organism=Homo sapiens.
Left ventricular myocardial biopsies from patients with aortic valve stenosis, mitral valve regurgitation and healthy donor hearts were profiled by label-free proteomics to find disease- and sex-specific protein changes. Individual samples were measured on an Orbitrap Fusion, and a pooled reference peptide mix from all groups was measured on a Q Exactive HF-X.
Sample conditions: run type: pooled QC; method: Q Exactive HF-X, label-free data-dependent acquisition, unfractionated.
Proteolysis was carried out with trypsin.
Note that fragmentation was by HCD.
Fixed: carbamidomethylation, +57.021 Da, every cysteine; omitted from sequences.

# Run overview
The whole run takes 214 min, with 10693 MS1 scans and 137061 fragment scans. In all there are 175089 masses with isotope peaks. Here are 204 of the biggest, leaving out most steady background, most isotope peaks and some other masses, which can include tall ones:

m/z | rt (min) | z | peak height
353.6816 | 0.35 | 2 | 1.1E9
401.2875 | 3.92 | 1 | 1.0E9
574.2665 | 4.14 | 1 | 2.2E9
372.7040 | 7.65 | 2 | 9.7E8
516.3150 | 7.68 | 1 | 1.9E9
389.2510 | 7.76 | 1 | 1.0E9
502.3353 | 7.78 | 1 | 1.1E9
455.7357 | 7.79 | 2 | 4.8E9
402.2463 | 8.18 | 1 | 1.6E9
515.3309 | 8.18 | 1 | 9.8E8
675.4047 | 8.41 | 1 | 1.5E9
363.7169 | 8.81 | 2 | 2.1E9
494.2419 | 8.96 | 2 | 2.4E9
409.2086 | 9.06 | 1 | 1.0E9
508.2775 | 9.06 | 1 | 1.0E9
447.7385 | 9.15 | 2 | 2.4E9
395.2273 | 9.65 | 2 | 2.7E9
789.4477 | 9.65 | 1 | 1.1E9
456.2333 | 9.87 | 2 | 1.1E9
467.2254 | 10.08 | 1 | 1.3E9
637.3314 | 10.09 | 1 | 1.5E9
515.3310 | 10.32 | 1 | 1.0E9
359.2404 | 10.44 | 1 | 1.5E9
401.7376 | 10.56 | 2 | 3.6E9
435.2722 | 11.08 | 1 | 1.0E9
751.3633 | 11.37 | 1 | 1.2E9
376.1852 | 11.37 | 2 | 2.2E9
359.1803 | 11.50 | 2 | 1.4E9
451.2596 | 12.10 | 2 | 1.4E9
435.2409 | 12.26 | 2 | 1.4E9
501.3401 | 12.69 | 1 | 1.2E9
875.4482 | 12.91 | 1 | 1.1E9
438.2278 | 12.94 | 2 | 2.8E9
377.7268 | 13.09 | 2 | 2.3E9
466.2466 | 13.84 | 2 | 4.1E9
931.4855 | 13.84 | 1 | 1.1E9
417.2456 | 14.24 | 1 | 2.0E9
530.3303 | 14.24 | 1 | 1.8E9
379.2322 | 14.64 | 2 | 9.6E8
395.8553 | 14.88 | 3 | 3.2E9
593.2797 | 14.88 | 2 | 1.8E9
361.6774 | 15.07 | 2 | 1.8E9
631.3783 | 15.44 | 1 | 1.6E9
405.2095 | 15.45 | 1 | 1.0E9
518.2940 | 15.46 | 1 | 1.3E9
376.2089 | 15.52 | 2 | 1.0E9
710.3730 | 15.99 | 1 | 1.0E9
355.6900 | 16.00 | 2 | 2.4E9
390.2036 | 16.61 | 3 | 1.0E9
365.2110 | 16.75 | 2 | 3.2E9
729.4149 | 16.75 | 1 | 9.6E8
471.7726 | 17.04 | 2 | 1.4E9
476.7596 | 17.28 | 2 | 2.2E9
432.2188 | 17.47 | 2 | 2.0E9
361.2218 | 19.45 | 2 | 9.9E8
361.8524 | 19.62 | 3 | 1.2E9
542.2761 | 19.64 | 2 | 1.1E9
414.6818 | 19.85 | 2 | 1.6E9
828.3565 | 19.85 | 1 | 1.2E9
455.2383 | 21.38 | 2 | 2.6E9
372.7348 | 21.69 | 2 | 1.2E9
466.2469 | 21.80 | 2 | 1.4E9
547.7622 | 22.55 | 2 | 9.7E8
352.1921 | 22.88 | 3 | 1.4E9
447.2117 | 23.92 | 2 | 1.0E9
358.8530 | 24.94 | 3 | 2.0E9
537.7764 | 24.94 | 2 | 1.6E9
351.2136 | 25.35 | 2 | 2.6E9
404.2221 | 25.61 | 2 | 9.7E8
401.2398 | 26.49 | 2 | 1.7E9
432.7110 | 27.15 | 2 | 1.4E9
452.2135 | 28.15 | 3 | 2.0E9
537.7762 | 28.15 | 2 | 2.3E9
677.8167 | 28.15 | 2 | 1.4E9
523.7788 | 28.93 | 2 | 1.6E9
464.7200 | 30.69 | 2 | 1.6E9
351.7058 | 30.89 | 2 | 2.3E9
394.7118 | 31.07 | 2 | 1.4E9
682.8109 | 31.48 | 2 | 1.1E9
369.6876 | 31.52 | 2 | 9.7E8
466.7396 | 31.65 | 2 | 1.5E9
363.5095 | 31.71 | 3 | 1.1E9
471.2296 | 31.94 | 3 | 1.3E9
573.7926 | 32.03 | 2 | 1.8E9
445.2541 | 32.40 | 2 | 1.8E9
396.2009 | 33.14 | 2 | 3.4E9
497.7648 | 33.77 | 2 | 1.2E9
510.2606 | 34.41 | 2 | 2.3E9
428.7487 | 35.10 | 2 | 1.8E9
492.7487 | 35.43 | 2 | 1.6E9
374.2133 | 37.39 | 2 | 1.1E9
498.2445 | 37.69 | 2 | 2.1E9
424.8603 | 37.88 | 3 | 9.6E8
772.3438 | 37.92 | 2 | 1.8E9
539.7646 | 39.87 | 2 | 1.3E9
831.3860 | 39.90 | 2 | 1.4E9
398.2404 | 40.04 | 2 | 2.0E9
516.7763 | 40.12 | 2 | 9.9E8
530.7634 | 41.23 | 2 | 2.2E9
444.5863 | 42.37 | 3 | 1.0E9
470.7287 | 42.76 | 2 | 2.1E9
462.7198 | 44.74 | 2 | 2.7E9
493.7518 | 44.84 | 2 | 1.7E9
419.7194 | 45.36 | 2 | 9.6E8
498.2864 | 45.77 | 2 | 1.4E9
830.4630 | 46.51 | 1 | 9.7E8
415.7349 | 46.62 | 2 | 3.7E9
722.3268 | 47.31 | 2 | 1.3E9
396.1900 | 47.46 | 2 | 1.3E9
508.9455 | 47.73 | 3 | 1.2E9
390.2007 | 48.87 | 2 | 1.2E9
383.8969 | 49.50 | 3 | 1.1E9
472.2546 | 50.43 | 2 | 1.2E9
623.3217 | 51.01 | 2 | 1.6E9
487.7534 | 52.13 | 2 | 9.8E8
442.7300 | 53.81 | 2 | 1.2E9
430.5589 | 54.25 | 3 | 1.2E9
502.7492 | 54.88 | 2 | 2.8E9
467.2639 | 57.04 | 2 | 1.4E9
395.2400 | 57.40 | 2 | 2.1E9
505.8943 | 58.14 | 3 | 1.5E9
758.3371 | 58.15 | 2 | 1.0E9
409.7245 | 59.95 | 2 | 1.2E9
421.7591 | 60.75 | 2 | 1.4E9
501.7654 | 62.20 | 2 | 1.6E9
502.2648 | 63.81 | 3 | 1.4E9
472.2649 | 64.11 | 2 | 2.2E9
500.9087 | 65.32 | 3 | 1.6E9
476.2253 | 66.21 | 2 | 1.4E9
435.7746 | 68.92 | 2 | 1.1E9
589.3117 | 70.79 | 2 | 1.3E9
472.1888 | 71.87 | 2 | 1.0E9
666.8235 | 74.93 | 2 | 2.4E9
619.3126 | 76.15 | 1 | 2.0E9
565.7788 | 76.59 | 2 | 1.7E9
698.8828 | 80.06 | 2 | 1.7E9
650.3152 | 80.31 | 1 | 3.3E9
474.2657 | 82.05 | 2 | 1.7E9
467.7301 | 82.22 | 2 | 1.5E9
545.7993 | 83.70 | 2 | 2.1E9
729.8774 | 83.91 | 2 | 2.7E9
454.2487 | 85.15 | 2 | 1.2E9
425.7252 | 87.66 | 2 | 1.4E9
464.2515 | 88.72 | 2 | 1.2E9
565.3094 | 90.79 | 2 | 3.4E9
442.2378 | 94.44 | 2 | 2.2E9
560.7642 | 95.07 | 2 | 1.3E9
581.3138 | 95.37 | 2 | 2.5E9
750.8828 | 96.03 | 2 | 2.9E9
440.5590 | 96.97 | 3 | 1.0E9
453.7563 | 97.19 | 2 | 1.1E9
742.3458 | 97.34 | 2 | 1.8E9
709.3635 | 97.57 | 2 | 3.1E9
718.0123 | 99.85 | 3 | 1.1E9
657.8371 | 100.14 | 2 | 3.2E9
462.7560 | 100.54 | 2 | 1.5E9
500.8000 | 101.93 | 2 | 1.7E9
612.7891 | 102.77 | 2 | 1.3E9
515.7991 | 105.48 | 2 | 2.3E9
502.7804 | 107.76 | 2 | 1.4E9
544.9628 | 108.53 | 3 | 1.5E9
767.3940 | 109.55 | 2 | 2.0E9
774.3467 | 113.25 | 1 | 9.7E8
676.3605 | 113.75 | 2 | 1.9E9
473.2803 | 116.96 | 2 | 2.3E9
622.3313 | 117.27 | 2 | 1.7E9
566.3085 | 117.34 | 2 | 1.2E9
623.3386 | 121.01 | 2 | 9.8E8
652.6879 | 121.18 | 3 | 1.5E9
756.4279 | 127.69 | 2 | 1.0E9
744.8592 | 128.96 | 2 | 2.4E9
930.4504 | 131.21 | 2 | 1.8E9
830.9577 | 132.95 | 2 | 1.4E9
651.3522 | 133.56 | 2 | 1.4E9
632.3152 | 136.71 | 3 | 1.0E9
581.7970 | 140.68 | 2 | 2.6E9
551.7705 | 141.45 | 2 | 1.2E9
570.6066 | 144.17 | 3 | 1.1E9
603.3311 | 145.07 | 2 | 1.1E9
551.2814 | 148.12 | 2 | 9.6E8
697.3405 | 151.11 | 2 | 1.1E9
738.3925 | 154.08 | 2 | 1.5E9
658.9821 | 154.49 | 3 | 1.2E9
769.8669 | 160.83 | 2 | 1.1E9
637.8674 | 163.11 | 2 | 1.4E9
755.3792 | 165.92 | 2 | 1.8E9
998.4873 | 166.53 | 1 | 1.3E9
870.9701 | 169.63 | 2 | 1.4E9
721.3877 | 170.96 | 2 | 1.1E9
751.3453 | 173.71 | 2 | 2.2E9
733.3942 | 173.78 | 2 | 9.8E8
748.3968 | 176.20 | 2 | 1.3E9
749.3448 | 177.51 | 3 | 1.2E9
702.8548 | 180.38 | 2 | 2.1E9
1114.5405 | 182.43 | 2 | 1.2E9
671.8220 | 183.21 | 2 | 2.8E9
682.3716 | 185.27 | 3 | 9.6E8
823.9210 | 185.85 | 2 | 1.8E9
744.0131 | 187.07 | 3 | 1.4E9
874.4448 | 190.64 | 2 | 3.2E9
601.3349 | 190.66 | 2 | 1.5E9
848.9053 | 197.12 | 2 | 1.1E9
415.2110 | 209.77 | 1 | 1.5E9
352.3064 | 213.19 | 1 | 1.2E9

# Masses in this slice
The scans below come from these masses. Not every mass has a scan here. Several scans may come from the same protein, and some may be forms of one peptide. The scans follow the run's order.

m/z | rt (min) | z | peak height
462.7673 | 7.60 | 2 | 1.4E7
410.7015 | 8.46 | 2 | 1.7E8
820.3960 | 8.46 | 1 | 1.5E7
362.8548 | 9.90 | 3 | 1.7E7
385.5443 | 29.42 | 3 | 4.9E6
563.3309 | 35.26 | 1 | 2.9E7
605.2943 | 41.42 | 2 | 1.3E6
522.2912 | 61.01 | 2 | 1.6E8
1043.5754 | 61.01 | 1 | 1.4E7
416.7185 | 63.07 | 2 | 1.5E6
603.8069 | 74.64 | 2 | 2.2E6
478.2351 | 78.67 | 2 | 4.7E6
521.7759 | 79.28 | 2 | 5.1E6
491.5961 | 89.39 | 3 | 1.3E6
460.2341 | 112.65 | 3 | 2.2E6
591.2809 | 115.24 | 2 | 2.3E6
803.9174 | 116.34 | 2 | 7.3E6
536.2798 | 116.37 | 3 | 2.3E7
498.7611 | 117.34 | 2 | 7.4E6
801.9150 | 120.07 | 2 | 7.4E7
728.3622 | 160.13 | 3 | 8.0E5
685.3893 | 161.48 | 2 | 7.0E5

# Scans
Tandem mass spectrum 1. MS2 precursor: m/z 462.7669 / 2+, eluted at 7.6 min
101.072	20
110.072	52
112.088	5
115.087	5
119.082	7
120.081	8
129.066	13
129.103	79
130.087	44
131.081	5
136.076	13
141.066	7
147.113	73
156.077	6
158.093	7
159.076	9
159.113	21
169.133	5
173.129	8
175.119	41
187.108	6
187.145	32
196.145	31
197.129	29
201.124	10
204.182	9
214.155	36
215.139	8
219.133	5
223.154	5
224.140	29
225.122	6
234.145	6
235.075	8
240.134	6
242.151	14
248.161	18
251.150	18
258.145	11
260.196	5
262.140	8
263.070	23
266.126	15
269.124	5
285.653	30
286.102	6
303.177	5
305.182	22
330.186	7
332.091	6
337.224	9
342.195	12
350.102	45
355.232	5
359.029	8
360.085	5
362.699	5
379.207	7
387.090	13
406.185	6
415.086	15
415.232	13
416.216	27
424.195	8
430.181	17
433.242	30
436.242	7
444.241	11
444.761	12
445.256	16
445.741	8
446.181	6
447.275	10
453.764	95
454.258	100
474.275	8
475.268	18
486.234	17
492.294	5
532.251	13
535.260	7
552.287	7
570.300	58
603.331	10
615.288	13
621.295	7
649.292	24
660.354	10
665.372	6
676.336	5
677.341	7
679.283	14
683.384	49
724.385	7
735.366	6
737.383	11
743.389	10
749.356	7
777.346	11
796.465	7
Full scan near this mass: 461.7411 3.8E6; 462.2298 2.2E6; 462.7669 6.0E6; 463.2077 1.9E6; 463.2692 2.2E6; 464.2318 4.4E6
Interpreted peaks: a1 (101.07); imm. H (110.07); y1-H2O (129.10); y1-NH3 (130.09); internal-GT-CO (131.08); internal-GT-H2O (141.07); y1 (147.11); internal-GT (159.08); a2 (214.16); internal-IH-CO (223.15); b2-H2O (224.14); b2-NH3 (225.12); b2 (242.15); y2 (248.16); internal-IH (251.15); internal-HQ (266.13); y5++ (285.65); y3 (305.18); b6-H2O++ (330.19); b3-H2O (337.22); y6++ (342.20); b3 (355.23); internal-IHQ (379.21); y4-H2O (415.23); y4-NH3 (416.22); internal-HQGT (424.20); y4 (433.24); precursor-H2O++ (453.76); precursor-NH3++ (454.26); b4-NH3 (475.27); b4 (492.29); y5-H2O (552.29); y5 (570.30); b5-NH3 (603.33); b6-NH3 (660.35); y6-H2O (665.37); y6 (683.38); y7 (796.47)
Hits:
* QLIHQGTK	0.99
From: Glucose-6-phosphate isomerase (GPI, P06744)

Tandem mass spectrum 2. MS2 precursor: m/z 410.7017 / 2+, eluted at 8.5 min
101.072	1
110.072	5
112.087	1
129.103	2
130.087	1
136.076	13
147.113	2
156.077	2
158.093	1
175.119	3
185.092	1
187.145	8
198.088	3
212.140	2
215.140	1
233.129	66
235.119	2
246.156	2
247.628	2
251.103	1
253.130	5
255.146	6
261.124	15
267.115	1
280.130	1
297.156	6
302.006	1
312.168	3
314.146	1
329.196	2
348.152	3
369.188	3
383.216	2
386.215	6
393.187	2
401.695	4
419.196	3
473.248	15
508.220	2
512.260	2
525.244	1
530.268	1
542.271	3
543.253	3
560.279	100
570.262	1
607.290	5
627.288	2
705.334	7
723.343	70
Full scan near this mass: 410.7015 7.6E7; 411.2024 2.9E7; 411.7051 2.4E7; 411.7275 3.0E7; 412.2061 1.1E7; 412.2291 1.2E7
Interpreted peaks: imm. R-NH3 (112.09); imm. Y (136.08); y1-NH3 (158.09); y1 (175.12); a2 (233.13); internal-YS (251.10); y2-NH3 (255.15); b2 (261.12); y3-NH3 (312.17); y3 (329.20); b3 (348.15); y4-NH3 (369.19); y4 (386.22); precursor-H2O++ (401.70); y5 (473.25); y6-H2O (542.27); y6-NH3 (543.25); y6 (560.28); y7-H2O (705.33); y7 (723.34)
Hits:
* PYSSGGPR	0.99
From: Glucose-6-phosphate isomerase (GPI, P06744)

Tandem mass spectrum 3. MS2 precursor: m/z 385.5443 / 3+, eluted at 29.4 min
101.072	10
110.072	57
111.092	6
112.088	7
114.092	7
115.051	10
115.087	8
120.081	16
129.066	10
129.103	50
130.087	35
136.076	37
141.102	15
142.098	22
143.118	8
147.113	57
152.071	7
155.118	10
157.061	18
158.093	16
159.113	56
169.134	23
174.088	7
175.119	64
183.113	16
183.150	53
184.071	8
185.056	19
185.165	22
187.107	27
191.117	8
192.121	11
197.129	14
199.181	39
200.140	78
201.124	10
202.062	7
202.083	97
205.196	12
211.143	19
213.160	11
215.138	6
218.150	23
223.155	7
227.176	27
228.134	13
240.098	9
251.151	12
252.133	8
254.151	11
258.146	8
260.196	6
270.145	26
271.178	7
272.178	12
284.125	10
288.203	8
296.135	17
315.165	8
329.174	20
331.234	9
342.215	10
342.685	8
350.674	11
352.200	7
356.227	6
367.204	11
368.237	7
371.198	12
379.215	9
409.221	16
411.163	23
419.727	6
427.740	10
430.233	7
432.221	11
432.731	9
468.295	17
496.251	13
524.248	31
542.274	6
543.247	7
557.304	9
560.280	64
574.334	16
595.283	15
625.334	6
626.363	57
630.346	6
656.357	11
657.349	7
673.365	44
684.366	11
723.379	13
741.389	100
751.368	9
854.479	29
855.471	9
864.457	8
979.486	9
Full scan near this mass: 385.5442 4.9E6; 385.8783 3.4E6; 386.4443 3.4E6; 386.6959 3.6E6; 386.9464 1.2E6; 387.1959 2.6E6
Interpreted peaks: imm. H (110.07); y1-H2O (129.10); y1-NH3 (130.09); y1 (147.11); a2 (159.11); b2 (187.11); y2-H2O (200.14); y2-NH3 (201.12); y2 (218.15); b3-NH3 (284.13); internal-GTH (296.14); internal-SNI (315.17); y3 (331.23); internal-THI (352.20); y7++ (371.20); internal-GTHI (409.22); internal-DGTH (411.16); y8++ (427.74); y4 (468.30); b10-NH3++ (496.25); y6 (626.36); y7-H2O (723.38); y7 (741.39); y8 (854.48)
Hits:
* VSNIDGTHIAK	0.99
From: Glucose-6-phosphate isomerase (GPI, P06744)

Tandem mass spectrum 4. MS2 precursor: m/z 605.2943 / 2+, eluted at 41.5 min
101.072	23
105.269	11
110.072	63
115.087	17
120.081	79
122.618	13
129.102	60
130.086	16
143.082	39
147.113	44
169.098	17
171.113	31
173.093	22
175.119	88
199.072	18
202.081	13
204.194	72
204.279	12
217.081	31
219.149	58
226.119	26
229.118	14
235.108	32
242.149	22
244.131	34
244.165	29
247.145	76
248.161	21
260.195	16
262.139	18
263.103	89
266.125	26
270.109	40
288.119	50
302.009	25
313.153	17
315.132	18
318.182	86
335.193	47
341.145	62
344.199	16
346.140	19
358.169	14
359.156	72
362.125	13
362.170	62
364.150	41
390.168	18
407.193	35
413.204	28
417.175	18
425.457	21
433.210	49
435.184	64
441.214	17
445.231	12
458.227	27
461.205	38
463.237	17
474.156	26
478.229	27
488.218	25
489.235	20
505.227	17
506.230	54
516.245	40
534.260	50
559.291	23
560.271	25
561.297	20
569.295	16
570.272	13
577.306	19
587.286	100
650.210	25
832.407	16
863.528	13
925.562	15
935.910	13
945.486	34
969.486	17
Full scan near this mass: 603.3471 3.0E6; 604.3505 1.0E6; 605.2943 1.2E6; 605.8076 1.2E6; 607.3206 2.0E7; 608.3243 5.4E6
Interpreted peaks: no assignments
Hits: unidentified

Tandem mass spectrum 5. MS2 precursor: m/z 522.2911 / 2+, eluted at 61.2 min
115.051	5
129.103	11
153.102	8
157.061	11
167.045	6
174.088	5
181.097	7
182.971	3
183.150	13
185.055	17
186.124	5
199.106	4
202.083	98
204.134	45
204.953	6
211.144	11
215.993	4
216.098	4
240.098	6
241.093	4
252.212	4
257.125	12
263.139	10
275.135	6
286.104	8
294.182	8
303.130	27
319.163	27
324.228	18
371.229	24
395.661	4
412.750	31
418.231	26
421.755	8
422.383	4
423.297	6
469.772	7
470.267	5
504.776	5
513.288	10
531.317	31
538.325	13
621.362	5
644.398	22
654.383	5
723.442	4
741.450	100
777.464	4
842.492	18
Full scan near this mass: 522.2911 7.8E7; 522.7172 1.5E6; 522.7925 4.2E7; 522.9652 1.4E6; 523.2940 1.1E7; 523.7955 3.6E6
Interpreted peaks: y1-H2O (129.10); a2 (174.09); internal-TP-H2O (181.10); internal-PI-CO (183.15); b2-NH3 (185.06); y2-H2O (186.12); internal-TP (199.11); b2 (202.08); y2 (204.13); internal-PI (211.14); internal-NT (216.10); a3 (275.14); b3-NH3 (286.10); b3 (303.13); y3 (319.16); internal-PIL (324.23); y7++ (371.23); y8-H2O++ (412.75); y4 (418.23); y8++ (421.76); internal-PILV (423.30); y9-H2O++ (469.77); y9-NH3++ (470.27); precursor-H2O++ (513.29); y5 (531.32); internal-PILVD (538.33); y6 (644.40); y7-H2O (723.44); y7 (741.45); y8 (842.49)
Hits:
* SNTPILVDGK	0.99
From: Glucose-6-phosphate isomerase (GPI, P06744)

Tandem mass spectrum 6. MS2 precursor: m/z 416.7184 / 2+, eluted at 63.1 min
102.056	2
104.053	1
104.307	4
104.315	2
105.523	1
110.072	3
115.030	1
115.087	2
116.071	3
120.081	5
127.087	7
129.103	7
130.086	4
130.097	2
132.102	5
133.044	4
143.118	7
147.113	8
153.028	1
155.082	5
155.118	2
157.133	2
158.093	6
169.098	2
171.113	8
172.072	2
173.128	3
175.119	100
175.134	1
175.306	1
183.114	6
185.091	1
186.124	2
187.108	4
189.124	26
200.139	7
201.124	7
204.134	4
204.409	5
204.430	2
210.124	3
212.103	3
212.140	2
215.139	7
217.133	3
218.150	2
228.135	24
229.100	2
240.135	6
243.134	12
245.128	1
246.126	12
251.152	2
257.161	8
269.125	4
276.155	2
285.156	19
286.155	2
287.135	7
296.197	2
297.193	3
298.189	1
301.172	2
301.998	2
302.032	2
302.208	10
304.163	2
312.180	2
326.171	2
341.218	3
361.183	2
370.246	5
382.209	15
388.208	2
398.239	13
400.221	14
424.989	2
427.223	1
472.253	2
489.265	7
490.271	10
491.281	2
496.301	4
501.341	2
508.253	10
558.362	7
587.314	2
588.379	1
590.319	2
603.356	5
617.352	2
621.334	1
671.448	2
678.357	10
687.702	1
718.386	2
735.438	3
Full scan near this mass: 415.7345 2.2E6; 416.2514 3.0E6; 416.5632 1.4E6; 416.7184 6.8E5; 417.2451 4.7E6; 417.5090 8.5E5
Interpreted peaks: imm. E (102.06); imm. F (120.08); a2 (127.09); b2 (155.08); y1-NH3 (158.09); y1 (175.12); b3 (212.10); y2-NH3 (287.14); y2 (304.16); y3 (361.18); y7++ (388.21); b5 (472.25); y4 (508.25); y5 (621.33); y6 (678.36)
Hits:
* GPGLFGER	0.99
From: EMILIN-3 (EMILIN3, Q9NT22)

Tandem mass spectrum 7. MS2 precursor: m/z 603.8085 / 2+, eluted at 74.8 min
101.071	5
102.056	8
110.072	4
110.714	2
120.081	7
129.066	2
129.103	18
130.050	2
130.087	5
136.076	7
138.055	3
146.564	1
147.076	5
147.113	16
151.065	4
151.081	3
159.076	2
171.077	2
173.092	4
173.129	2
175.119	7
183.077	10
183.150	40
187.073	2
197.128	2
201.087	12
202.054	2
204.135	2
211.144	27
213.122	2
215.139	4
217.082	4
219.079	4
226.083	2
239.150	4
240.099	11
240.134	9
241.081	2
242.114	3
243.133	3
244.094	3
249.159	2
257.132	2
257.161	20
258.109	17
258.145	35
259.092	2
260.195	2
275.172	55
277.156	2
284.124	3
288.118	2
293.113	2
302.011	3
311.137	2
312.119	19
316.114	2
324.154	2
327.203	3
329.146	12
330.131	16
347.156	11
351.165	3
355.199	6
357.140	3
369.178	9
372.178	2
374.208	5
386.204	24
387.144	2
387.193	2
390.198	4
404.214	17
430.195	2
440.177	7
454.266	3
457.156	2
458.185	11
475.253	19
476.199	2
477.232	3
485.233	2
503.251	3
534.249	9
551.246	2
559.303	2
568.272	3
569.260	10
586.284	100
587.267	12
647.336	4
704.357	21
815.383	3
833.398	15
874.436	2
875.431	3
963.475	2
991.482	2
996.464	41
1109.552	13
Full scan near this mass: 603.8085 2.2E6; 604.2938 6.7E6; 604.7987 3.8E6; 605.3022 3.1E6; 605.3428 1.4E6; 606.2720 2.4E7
Interpreted peaks: imm. E (102.06); y1-H2O (129.10); y1-NH3 (130.09); imm. Y (136.08); y1 (147.11); a2 (183.15); b2 (211.14); internal-GGE-H2O (226.08); internal-GGE (244.09); y2-H2O (258.15); b3 (374.21); y4 (390.20); a4 (475.25); y5 (477.23); b4 (503.25); y6 (534.25); y7 (647.34); y8 (704.36); y9-H2O (815.38); y9 (833.40); b9 (874.44); y10 (996.46); y11 (1109.55)
Hits:
* PLYEGLGSGGEK	0.90
From: Actin-related protein 10 (ACTR10, Q9NZ32)

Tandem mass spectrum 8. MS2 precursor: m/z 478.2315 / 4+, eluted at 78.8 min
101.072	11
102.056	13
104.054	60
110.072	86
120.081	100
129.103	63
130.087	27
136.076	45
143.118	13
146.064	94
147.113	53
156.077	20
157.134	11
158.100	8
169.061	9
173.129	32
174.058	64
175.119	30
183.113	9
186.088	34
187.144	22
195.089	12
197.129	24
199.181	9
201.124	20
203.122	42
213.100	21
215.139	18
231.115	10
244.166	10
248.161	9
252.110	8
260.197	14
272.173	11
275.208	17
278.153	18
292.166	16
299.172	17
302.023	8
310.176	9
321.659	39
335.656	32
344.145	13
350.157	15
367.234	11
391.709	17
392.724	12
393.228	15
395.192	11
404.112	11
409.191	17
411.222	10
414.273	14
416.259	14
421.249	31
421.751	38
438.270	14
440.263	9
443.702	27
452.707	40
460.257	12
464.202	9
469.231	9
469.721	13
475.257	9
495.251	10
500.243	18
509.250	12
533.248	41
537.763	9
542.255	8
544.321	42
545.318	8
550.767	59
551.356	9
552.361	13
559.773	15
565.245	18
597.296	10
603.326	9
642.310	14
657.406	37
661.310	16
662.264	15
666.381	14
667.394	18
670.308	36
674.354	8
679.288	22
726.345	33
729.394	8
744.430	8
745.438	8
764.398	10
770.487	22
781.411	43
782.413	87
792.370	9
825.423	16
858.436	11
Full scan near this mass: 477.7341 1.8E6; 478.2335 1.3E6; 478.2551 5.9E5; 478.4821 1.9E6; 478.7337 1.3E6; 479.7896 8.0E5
Interpreted peaks: imm. H (110.07); imm. F (120.08); y1 (156.08); y2-H2O (195.09); y2 (213.10); b5++ (335.66); y3 (350.16); b6++ (409.19); b7-H2O++ (443.70); b7++ (452.71); y4 (464.20); b8-H2O++ (500.24); b8++ (509.25); b4 (533.25); b9-H2O++ (550.77); b9++ (559.77); y5 (565.25); a5 (642.31); y6-NH3 (662.26); b5 (670.31); y6 (679.29); y7 (792.37)
Hits:
* DRFNHFSLTLNTNHGH	0.99
From: Glucose-6-phosphate isomerase (GPI, P06744)

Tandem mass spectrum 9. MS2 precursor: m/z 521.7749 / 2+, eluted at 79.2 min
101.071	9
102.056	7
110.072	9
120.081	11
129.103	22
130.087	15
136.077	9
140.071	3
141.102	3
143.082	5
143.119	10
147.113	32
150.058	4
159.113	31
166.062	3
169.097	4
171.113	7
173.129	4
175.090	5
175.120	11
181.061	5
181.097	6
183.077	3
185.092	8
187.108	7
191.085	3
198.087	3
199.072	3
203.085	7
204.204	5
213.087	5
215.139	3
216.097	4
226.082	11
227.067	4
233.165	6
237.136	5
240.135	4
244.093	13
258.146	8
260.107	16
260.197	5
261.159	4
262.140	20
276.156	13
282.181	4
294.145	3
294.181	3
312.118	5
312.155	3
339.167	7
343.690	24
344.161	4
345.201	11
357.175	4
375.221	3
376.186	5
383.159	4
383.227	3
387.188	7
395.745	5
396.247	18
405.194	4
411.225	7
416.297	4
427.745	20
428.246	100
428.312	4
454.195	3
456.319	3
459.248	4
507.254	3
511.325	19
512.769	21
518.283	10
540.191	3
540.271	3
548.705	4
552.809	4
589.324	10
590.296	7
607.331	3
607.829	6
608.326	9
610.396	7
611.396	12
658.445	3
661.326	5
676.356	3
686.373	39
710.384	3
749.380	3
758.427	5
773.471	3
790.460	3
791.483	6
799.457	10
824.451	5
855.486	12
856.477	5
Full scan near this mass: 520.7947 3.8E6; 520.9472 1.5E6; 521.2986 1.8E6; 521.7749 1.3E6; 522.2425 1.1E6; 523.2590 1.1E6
Interpreted peaks: a1 (101.07); imm. E (102.06); y1-H2O (129.10); y1-NH3 (130.09); y1 (147.11); a2 (216.10); b2-H2O (226.08); b2-NH3 (227.07); b2 (244.09); y2-H2O (258.15); y2 (276.16); internal-LPA (282.18); b3-H2O (339.17); y6++ (343.69); b3 (357.18); y3-H2O (387.19); internal-PALE (411.23); b5-H2O (507.25); precursor-H2O++ (512.77); y4 (518.28); internal-PALEE (540.27); y5 (589.32); y6 (686.37); b7-H2O (749.38); y7 (799.46)
Hits:
* QDLPALEEK	0.99
From: Heat shock 70 kDa protein 4 (HSPA4, P34932)

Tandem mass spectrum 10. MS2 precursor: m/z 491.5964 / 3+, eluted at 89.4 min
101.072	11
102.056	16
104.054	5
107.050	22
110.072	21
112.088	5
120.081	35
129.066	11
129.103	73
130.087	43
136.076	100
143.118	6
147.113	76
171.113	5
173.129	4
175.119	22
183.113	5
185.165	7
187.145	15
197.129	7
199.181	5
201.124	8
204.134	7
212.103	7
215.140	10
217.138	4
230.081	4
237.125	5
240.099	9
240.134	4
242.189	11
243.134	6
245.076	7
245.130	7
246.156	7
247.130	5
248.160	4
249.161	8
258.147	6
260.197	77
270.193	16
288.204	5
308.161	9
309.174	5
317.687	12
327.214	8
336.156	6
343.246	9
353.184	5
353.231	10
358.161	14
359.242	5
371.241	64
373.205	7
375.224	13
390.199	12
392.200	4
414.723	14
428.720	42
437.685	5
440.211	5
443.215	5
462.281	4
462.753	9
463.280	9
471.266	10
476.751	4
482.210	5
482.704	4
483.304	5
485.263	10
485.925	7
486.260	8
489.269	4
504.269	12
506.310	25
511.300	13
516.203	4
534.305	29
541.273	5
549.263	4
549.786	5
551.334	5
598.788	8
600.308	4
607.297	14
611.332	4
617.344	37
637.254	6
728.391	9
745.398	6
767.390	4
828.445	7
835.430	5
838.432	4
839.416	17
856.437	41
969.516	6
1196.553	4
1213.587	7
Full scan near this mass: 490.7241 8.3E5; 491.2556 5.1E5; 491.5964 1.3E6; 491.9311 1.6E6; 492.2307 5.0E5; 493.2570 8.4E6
Interpreted peaks: imm. E (102.06); imm. M (104.05); y1-H2O (129.10); y1-NH3 (130.09); y1 (147.11); y2-H2O (242.19); y2 (260.20); y5++ (309.17); internal-LED (358.16); y3 (375.22); precursor-NH3+++ (485.93); y4-H2O (486.26); y4 (504.27); y5 (617.34); b9 (856.44); b10 (969.52); b12 (1213.59)
Hits:
* VMGSVPEGVLEDIK	0.60
From: Actin-related protein 10 (ACTR10, Q9NZ32), if the peptide is right

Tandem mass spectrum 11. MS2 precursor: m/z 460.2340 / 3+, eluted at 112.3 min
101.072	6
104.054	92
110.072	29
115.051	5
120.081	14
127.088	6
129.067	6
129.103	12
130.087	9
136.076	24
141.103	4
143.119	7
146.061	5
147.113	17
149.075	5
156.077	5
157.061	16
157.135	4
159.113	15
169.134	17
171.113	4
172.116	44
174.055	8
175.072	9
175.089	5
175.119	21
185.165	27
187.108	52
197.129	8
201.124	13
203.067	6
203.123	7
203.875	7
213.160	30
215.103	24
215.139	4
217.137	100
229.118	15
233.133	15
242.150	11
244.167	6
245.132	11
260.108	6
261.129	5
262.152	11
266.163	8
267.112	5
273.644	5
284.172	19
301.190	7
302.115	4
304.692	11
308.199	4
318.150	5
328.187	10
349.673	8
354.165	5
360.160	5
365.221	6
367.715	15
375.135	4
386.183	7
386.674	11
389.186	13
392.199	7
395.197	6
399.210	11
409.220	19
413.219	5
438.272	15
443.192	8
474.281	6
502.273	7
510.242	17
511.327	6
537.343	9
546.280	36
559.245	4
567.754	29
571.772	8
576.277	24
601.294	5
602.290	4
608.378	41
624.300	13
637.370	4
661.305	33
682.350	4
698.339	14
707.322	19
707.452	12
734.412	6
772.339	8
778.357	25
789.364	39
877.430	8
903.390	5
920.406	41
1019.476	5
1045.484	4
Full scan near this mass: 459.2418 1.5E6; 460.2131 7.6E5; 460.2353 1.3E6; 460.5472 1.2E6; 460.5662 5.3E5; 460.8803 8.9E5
Interpreted peaks: imm. M (104.05); imm. H (110.07); y1-H2O (129.10); y1-NH3 (130.09); imm. Y (136.08); y1 (147.11); b2-CH4SO (197.13); a2 (233.13); internal-LGA (242.15); b2 (261.13); y2-H2O (266.16); y2 (284.17); b3 (318.15); y5++ (354.17); b4 (389.19); y3 (413.22); b5-CH4SO (438.27); b5 (502.27); b6-CH4SO (537.34); y4-NH3 (559.25); y4 (576.28); b7-CH4SO (608.38); y5 (707.32); y6 (778.36); y7 (877.43)
Hits:
* M(ox)LGALVAMYEHK	0.99
From: Glucose-6-phosphate isomerase (GPI, P06744)

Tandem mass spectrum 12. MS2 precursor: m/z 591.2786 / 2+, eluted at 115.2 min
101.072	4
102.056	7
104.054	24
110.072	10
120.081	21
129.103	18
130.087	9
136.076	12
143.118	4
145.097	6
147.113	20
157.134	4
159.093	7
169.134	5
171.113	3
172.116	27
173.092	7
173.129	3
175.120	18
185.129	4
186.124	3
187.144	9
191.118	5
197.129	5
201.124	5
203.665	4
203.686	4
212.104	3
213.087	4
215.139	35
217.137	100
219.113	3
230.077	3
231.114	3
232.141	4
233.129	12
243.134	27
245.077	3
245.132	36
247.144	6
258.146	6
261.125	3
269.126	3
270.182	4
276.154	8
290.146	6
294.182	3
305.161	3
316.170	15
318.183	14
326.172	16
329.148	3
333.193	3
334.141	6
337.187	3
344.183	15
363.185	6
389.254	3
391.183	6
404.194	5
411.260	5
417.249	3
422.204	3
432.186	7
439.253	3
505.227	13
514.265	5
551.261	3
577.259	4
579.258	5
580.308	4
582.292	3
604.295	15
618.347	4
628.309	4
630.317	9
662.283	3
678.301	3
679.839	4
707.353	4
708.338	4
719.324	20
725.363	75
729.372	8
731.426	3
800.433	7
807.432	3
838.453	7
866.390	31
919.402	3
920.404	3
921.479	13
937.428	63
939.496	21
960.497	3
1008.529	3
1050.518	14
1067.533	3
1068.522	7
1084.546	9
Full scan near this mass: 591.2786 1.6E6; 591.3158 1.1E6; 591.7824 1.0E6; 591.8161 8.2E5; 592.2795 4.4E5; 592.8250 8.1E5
Interpreted peaks: imm. Q (101.07); imm. M (104.05); y1 (175.12); a2 (217.14); b2 (245.13); b3 (316.17); y7 (866.39); y8-NH3 (920.40); y8 (937.43); y9 (1050.52)
Hits:
* MLADMM(ox)GQLR	0.45
* MLADM(ox)MGQLR	0.45
From: Tetratricopeptide repeat protein 36 (TTC36, A6NLP5)
Another precursor seems to contribute: IETIPNGYFK/2 at m/z 591.32, with y1 (147.11); b2 (243.13); y2 (294.18); b3 (344.18); y4 (514.27); y5 (628.31); y6 (725.36); y7 (838.45); y8 (939.50)

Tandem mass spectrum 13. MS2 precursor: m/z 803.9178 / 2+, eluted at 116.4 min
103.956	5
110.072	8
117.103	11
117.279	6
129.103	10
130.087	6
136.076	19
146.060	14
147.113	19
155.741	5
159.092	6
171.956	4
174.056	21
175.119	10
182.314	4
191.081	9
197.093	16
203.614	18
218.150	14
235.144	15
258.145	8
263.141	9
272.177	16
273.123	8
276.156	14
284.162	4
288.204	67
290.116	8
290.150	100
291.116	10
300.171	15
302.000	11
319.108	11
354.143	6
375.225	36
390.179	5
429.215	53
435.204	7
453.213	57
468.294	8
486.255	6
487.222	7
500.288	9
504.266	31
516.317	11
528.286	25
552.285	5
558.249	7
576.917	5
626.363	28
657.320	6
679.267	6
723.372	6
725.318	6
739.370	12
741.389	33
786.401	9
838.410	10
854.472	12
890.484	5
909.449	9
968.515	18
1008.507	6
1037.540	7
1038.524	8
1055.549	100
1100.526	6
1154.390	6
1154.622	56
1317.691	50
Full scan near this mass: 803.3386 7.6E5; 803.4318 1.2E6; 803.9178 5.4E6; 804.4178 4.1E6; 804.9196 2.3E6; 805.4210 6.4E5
Compared with scan 3, this peptide measures about 452.21 Da heavier. Shared peaks include scan 3's y1, y2, y4, y6, y7 and y8.
Interpreted peaks: imm. H (110.07); y1-H2O (129.10); y1-NH3 (130.09); imm. Y (136.08); y1 (147.11); imm. W (159.09); y2 (218.15); internal-YV-CO (235.14); internal-YV (263.14); b2 (290.15); internal-W(kyn)Y (354.14); b3-H2O (435.20); b3 (453.21); y4 (468.29); b4 (552.29); y6 (626.36); y7 (741.39); y8 (854.47); y9 (968.52); y10-H2O (1037.54); y10-NH3 (1038.52); y10 (1055.55); y11 (1154.62); y12 (1317.69)
Hits:
* VW(kyn)YVSNIDGTHIAK	0.85
From: Glucose-6-phosphate isomerase (GPI, P06744)

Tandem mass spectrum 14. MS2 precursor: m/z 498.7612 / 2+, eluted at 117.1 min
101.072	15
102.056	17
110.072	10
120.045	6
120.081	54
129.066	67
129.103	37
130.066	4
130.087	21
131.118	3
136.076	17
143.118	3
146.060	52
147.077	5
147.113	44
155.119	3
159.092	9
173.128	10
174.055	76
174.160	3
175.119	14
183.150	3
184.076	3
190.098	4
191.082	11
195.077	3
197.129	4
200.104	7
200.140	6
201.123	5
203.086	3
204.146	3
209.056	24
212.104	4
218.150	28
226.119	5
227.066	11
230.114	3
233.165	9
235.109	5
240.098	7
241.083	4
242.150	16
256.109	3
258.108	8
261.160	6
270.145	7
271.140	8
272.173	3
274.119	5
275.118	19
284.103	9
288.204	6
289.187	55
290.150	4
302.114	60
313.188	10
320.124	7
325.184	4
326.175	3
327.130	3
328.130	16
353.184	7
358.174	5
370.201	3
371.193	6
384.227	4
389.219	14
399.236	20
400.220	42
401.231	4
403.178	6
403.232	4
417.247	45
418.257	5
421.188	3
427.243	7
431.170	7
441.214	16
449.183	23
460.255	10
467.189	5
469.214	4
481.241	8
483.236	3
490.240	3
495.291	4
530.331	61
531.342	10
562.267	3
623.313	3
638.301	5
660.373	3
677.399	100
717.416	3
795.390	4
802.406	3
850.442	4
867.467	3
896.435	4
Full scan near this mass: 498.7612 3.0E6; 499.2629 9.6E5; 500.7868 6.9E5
Interpreted peaks: imm. Q (101.07); a1 (102.06); imm. F (120.08); y1-H2O (129.10); y1-NH3 (130.09); y1 (147.11); imm. W (159.09); internal-QA (200.10); y2-H2O (200.14); y2-NH3 (201.12); y2 (218.15); internal-FL-CO (233.17); internal-LQ (242.15); internal-FL (261.16); internal-QAA (271.14); y3 (289.19); b2-H2O (302.11); internal-LQA (313.19); b2 (320.12); internal-LQAA (384.23); internal-FLQ (389.22); y4-H2O (399.24); y4-NH3 (400.22); y4 (417.25); b3-H2O (449.18); internal-FLQA (460.26); b3 (467.19); y5 (530.33); b4-H2O (562.27); y6-NH3 (660.37); y6 (677.40); y7-NH3 (850.44); y7 (867.47)
Hits:
* EW(kyn)FLQAAK	0.90
From: Glucose-6-phosphate isomerase (GPI, P06744)

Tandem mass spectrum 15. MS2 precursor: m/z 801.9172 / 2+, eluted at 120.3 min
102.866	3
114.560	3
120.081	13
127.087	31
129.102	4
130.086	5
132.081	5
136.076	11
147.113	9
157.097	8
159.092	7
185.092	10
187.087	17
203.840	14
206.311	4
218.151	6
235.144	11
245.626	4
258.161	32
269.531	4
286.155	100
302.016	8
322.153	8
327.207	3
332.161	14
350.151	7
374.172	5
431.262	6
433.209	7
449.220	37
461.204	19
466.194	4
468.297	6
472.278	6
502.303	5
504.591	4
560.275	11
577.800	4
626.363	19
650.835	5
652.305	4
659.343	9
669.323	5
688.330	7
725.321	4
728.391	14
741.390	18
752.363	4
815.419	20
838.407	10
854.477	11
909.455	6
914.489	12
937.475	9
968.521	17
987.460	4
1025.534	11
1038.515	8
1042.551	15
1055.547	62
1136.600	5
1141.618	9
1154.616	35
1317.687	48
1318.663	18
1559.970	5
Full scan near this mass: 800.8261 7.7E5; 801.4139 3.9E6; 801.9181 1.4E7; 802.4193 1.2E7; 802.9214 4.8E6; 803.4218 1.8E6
Relative to scan 13, the neutral mass is about 4.00 Da lighter. Shared peaks include scan 13's y4, y6, y7, y8, y9, y10, y11 and y12. Moved by the same mass: scan 13's b2 to 286.16, b3 to 449.22.
Interpreted peaks: y1-H2O (129.10); y1-NH3 (130.09); imm. Y (136.08); y1 (147.11); imm. W (159.09); y2 (218.15); a2 (258.16); b2 (286.16); internal-WY (350.15); b3 (449.22); y4 (468.30); y6 (626.36); y12-NH3++ (650.84); y12++ (659.34); y7 (741.39); y8 (854.48); y9 (968.52); y10-NH3 (1038.52); y10 (1055.55); y11-H2O (1136.60); y11 (1154.62); y12 (1317.69)
Hits:
* VWYVSNIDGTHIAK	0.99
From: Glucose-6-phosphate isomerase (GPI, P06744)
Another precursor seems to contribute: SPFEVQVSPEAGVQK/2 at m/z 801.41, with b2 (185.09); b3 (332.16); y4 (431.26); b4 (461.20); y5 (502.30); b5 (560.28); b6 (688.33); y7 (728.39); y10 (1042.55); y11 (1141.62)

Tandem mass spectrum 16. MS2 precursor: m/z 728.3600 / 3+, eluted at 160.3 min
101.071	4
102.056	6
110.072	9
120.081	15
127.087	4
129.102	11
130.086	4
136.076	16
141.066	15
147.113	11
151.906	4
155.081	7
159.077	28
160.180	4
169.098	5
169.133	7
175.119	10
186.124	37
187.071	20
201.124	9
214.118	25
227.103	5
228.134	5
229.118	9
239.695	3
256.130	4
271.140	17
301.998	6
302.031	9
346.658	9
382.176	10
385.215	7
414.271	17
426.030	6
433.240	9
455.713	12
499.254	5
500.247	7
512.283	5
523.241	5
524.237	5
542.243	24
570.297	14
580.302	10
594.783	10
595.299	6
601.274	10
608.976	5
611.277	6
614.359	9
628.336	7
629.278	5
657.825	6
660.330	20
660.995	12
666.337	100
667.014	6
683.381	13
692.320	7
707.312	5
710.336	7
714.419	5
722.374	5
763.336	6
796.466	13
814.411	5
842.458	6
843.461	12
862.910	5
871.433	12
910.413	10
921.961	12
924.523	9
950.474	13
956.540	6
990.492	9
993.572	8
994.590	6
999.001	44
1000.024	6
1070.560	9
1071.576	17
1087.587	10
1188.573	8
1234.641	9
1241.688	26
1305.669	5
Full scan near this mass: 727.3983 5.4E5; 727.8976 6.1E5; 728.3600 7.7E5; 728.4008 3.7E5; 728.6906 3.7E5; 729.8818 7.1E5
Relative to scan 1, the neutral mass is about 1258.54 Da heavier. The peaks in common include that scan's y1, y4, y5, y6 and y7.
Interpreted peaks: imm. Q (101.07); imm. E (102.06); imm. H (110.07); imm. F (120.08); y1-H2O (129.10); y1-NH3 (130.09); imm. Y (136.08); y1 (147.11); a2 (159.08); b2 (187.07); a3 (256.13); internal-AFY (382.18); y4 (433.24); y5 (570.30); y18+++ (666.34); y6 (683.38); y7 (796.47); y14++ (814.41); y15++ (871.43); y16++ (921.96); y8 (924.52); y17++ (950.47); y18-NH3++ (990.49); y18++ (999.00); y9-NH3 (1070.56); y9 (1087.59)
Hits:
* GEPGTNGQHAFYQLIHQGTK	0.99
From: Glucose-6-phosphate isomerase (GPI, P06744)

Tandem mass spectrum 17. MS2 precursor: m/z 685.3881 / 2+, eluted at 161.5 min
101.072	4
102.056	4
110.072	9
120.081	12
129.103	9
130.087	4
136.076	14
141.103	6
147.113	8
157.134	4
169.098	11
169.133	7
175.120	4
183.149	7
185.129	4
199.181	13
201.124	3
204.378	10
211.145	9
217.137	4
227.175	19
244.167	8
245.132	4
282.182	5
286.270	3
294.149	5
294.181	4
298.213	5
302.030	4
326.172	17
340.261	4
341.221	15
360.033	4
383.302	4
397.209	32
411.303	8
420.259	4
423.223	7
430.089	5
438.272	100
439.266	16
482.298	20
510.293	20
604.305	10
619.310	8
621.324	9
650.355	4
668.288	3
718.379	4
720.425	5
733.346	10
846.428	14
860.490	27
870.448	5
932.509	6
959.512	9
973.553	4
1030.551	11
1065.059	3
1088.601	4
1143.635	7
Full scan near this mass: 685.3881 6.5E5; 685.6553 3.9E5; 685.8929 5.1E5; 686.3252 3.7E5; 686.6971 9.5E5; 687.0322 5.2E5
Interpreted peaks: y1-H2O (129.10); y1-NH3 (130.09); a2 (141.10); y1 (147.11); b2 (169.10); internal-PL-CO (183.15); internal-PL (211.15); y2 (244.17); b3 (282.18); internal-PLD (326.17); y3 (341.22); b4 (397.21); y4-H2O (420.26); internal-PIPD (423.22); y4 (438.27); a5 (482.30); b5 (510.29); y6 (650.36); b7 (720.43); y8 (860.49); b9 (932.51); y10 (1088.60)
Hits:
* APLDIPIPDPPPK	0.98
From: Proteasome activator complex subunit 2 (PSME2, Q9UL46)
Another precursor seems to contribute: LLIALLESNQQK/2 at m/z 685.41, with b2 (227.18); b3 (340.26); y5 (604.31); y6 (733.35); y7 (846.43); y8 (959.51); y9 (1030.55); y10 (1143.64)

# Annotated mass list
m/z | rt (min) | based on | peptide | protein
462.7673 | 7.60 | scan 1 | QLIHQGTK | GPI
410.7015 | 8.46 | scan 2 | PYSSGGPR | GPI
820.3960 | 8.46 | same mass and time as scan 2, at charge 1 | PYSSGGPR | GPI
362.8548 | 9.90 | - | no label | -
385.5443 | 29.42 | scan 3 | VSNIDGTHIAK | GPI
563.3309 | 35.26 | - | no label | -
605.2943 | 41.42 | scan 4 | no label | -
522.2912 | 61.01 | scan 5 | SNTPILVDGK | GPI
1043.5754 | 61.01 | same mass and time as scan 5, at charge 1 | SNTPILVDGK | GPI
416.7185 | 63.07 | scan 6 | GPGLFGER | EMILIN3
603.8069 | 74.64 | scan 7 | PLYEGLGSGGEK | ACTR10
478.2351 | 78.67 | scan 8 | DRFNHFSLTLNTNHGH | GPI
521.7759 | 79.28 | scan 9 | QDLPALEEK | HSPA4
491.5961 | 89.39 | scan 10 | VMGSVPEGVLEDIK (uncertain) | ACTR10, if the peptide is right
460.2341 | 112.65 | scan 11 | M(ox)LGALVAMYEHK | GPI
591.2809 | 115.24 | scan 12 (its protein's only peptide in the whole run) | MLADMM(ox)GQLR (site uncertain) | TTC36 (rests on one peptide)
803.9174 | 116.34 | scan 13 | VW(kyn)YVSNIDGTHIAK | GPI
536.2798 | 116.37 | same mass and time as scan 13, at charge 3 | VW(kyn)YVSNIDGTHIAK | GPI
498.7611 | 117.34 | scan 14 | EW(kyn)FLQAAK | GPI
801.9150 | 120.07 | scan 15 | VWYVSNIDGTHIAK | GPI
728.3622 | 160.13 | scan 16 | GEPGTNGQHAFYQLIHQGTK | GPI
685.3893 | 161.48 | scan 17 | APLDIPIPDPPPK | PSME2

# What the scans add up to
- Scans 1, 2, 3, 5, 8, 11, 13, 14, 15 and 16: 9 peptides of Glucose-6-phosphate isomerase (GPI, P06744). These scans cover residues 35-50, 107-116, 173-194, 227-234, 381-400 and 486-497 of its 558 residues.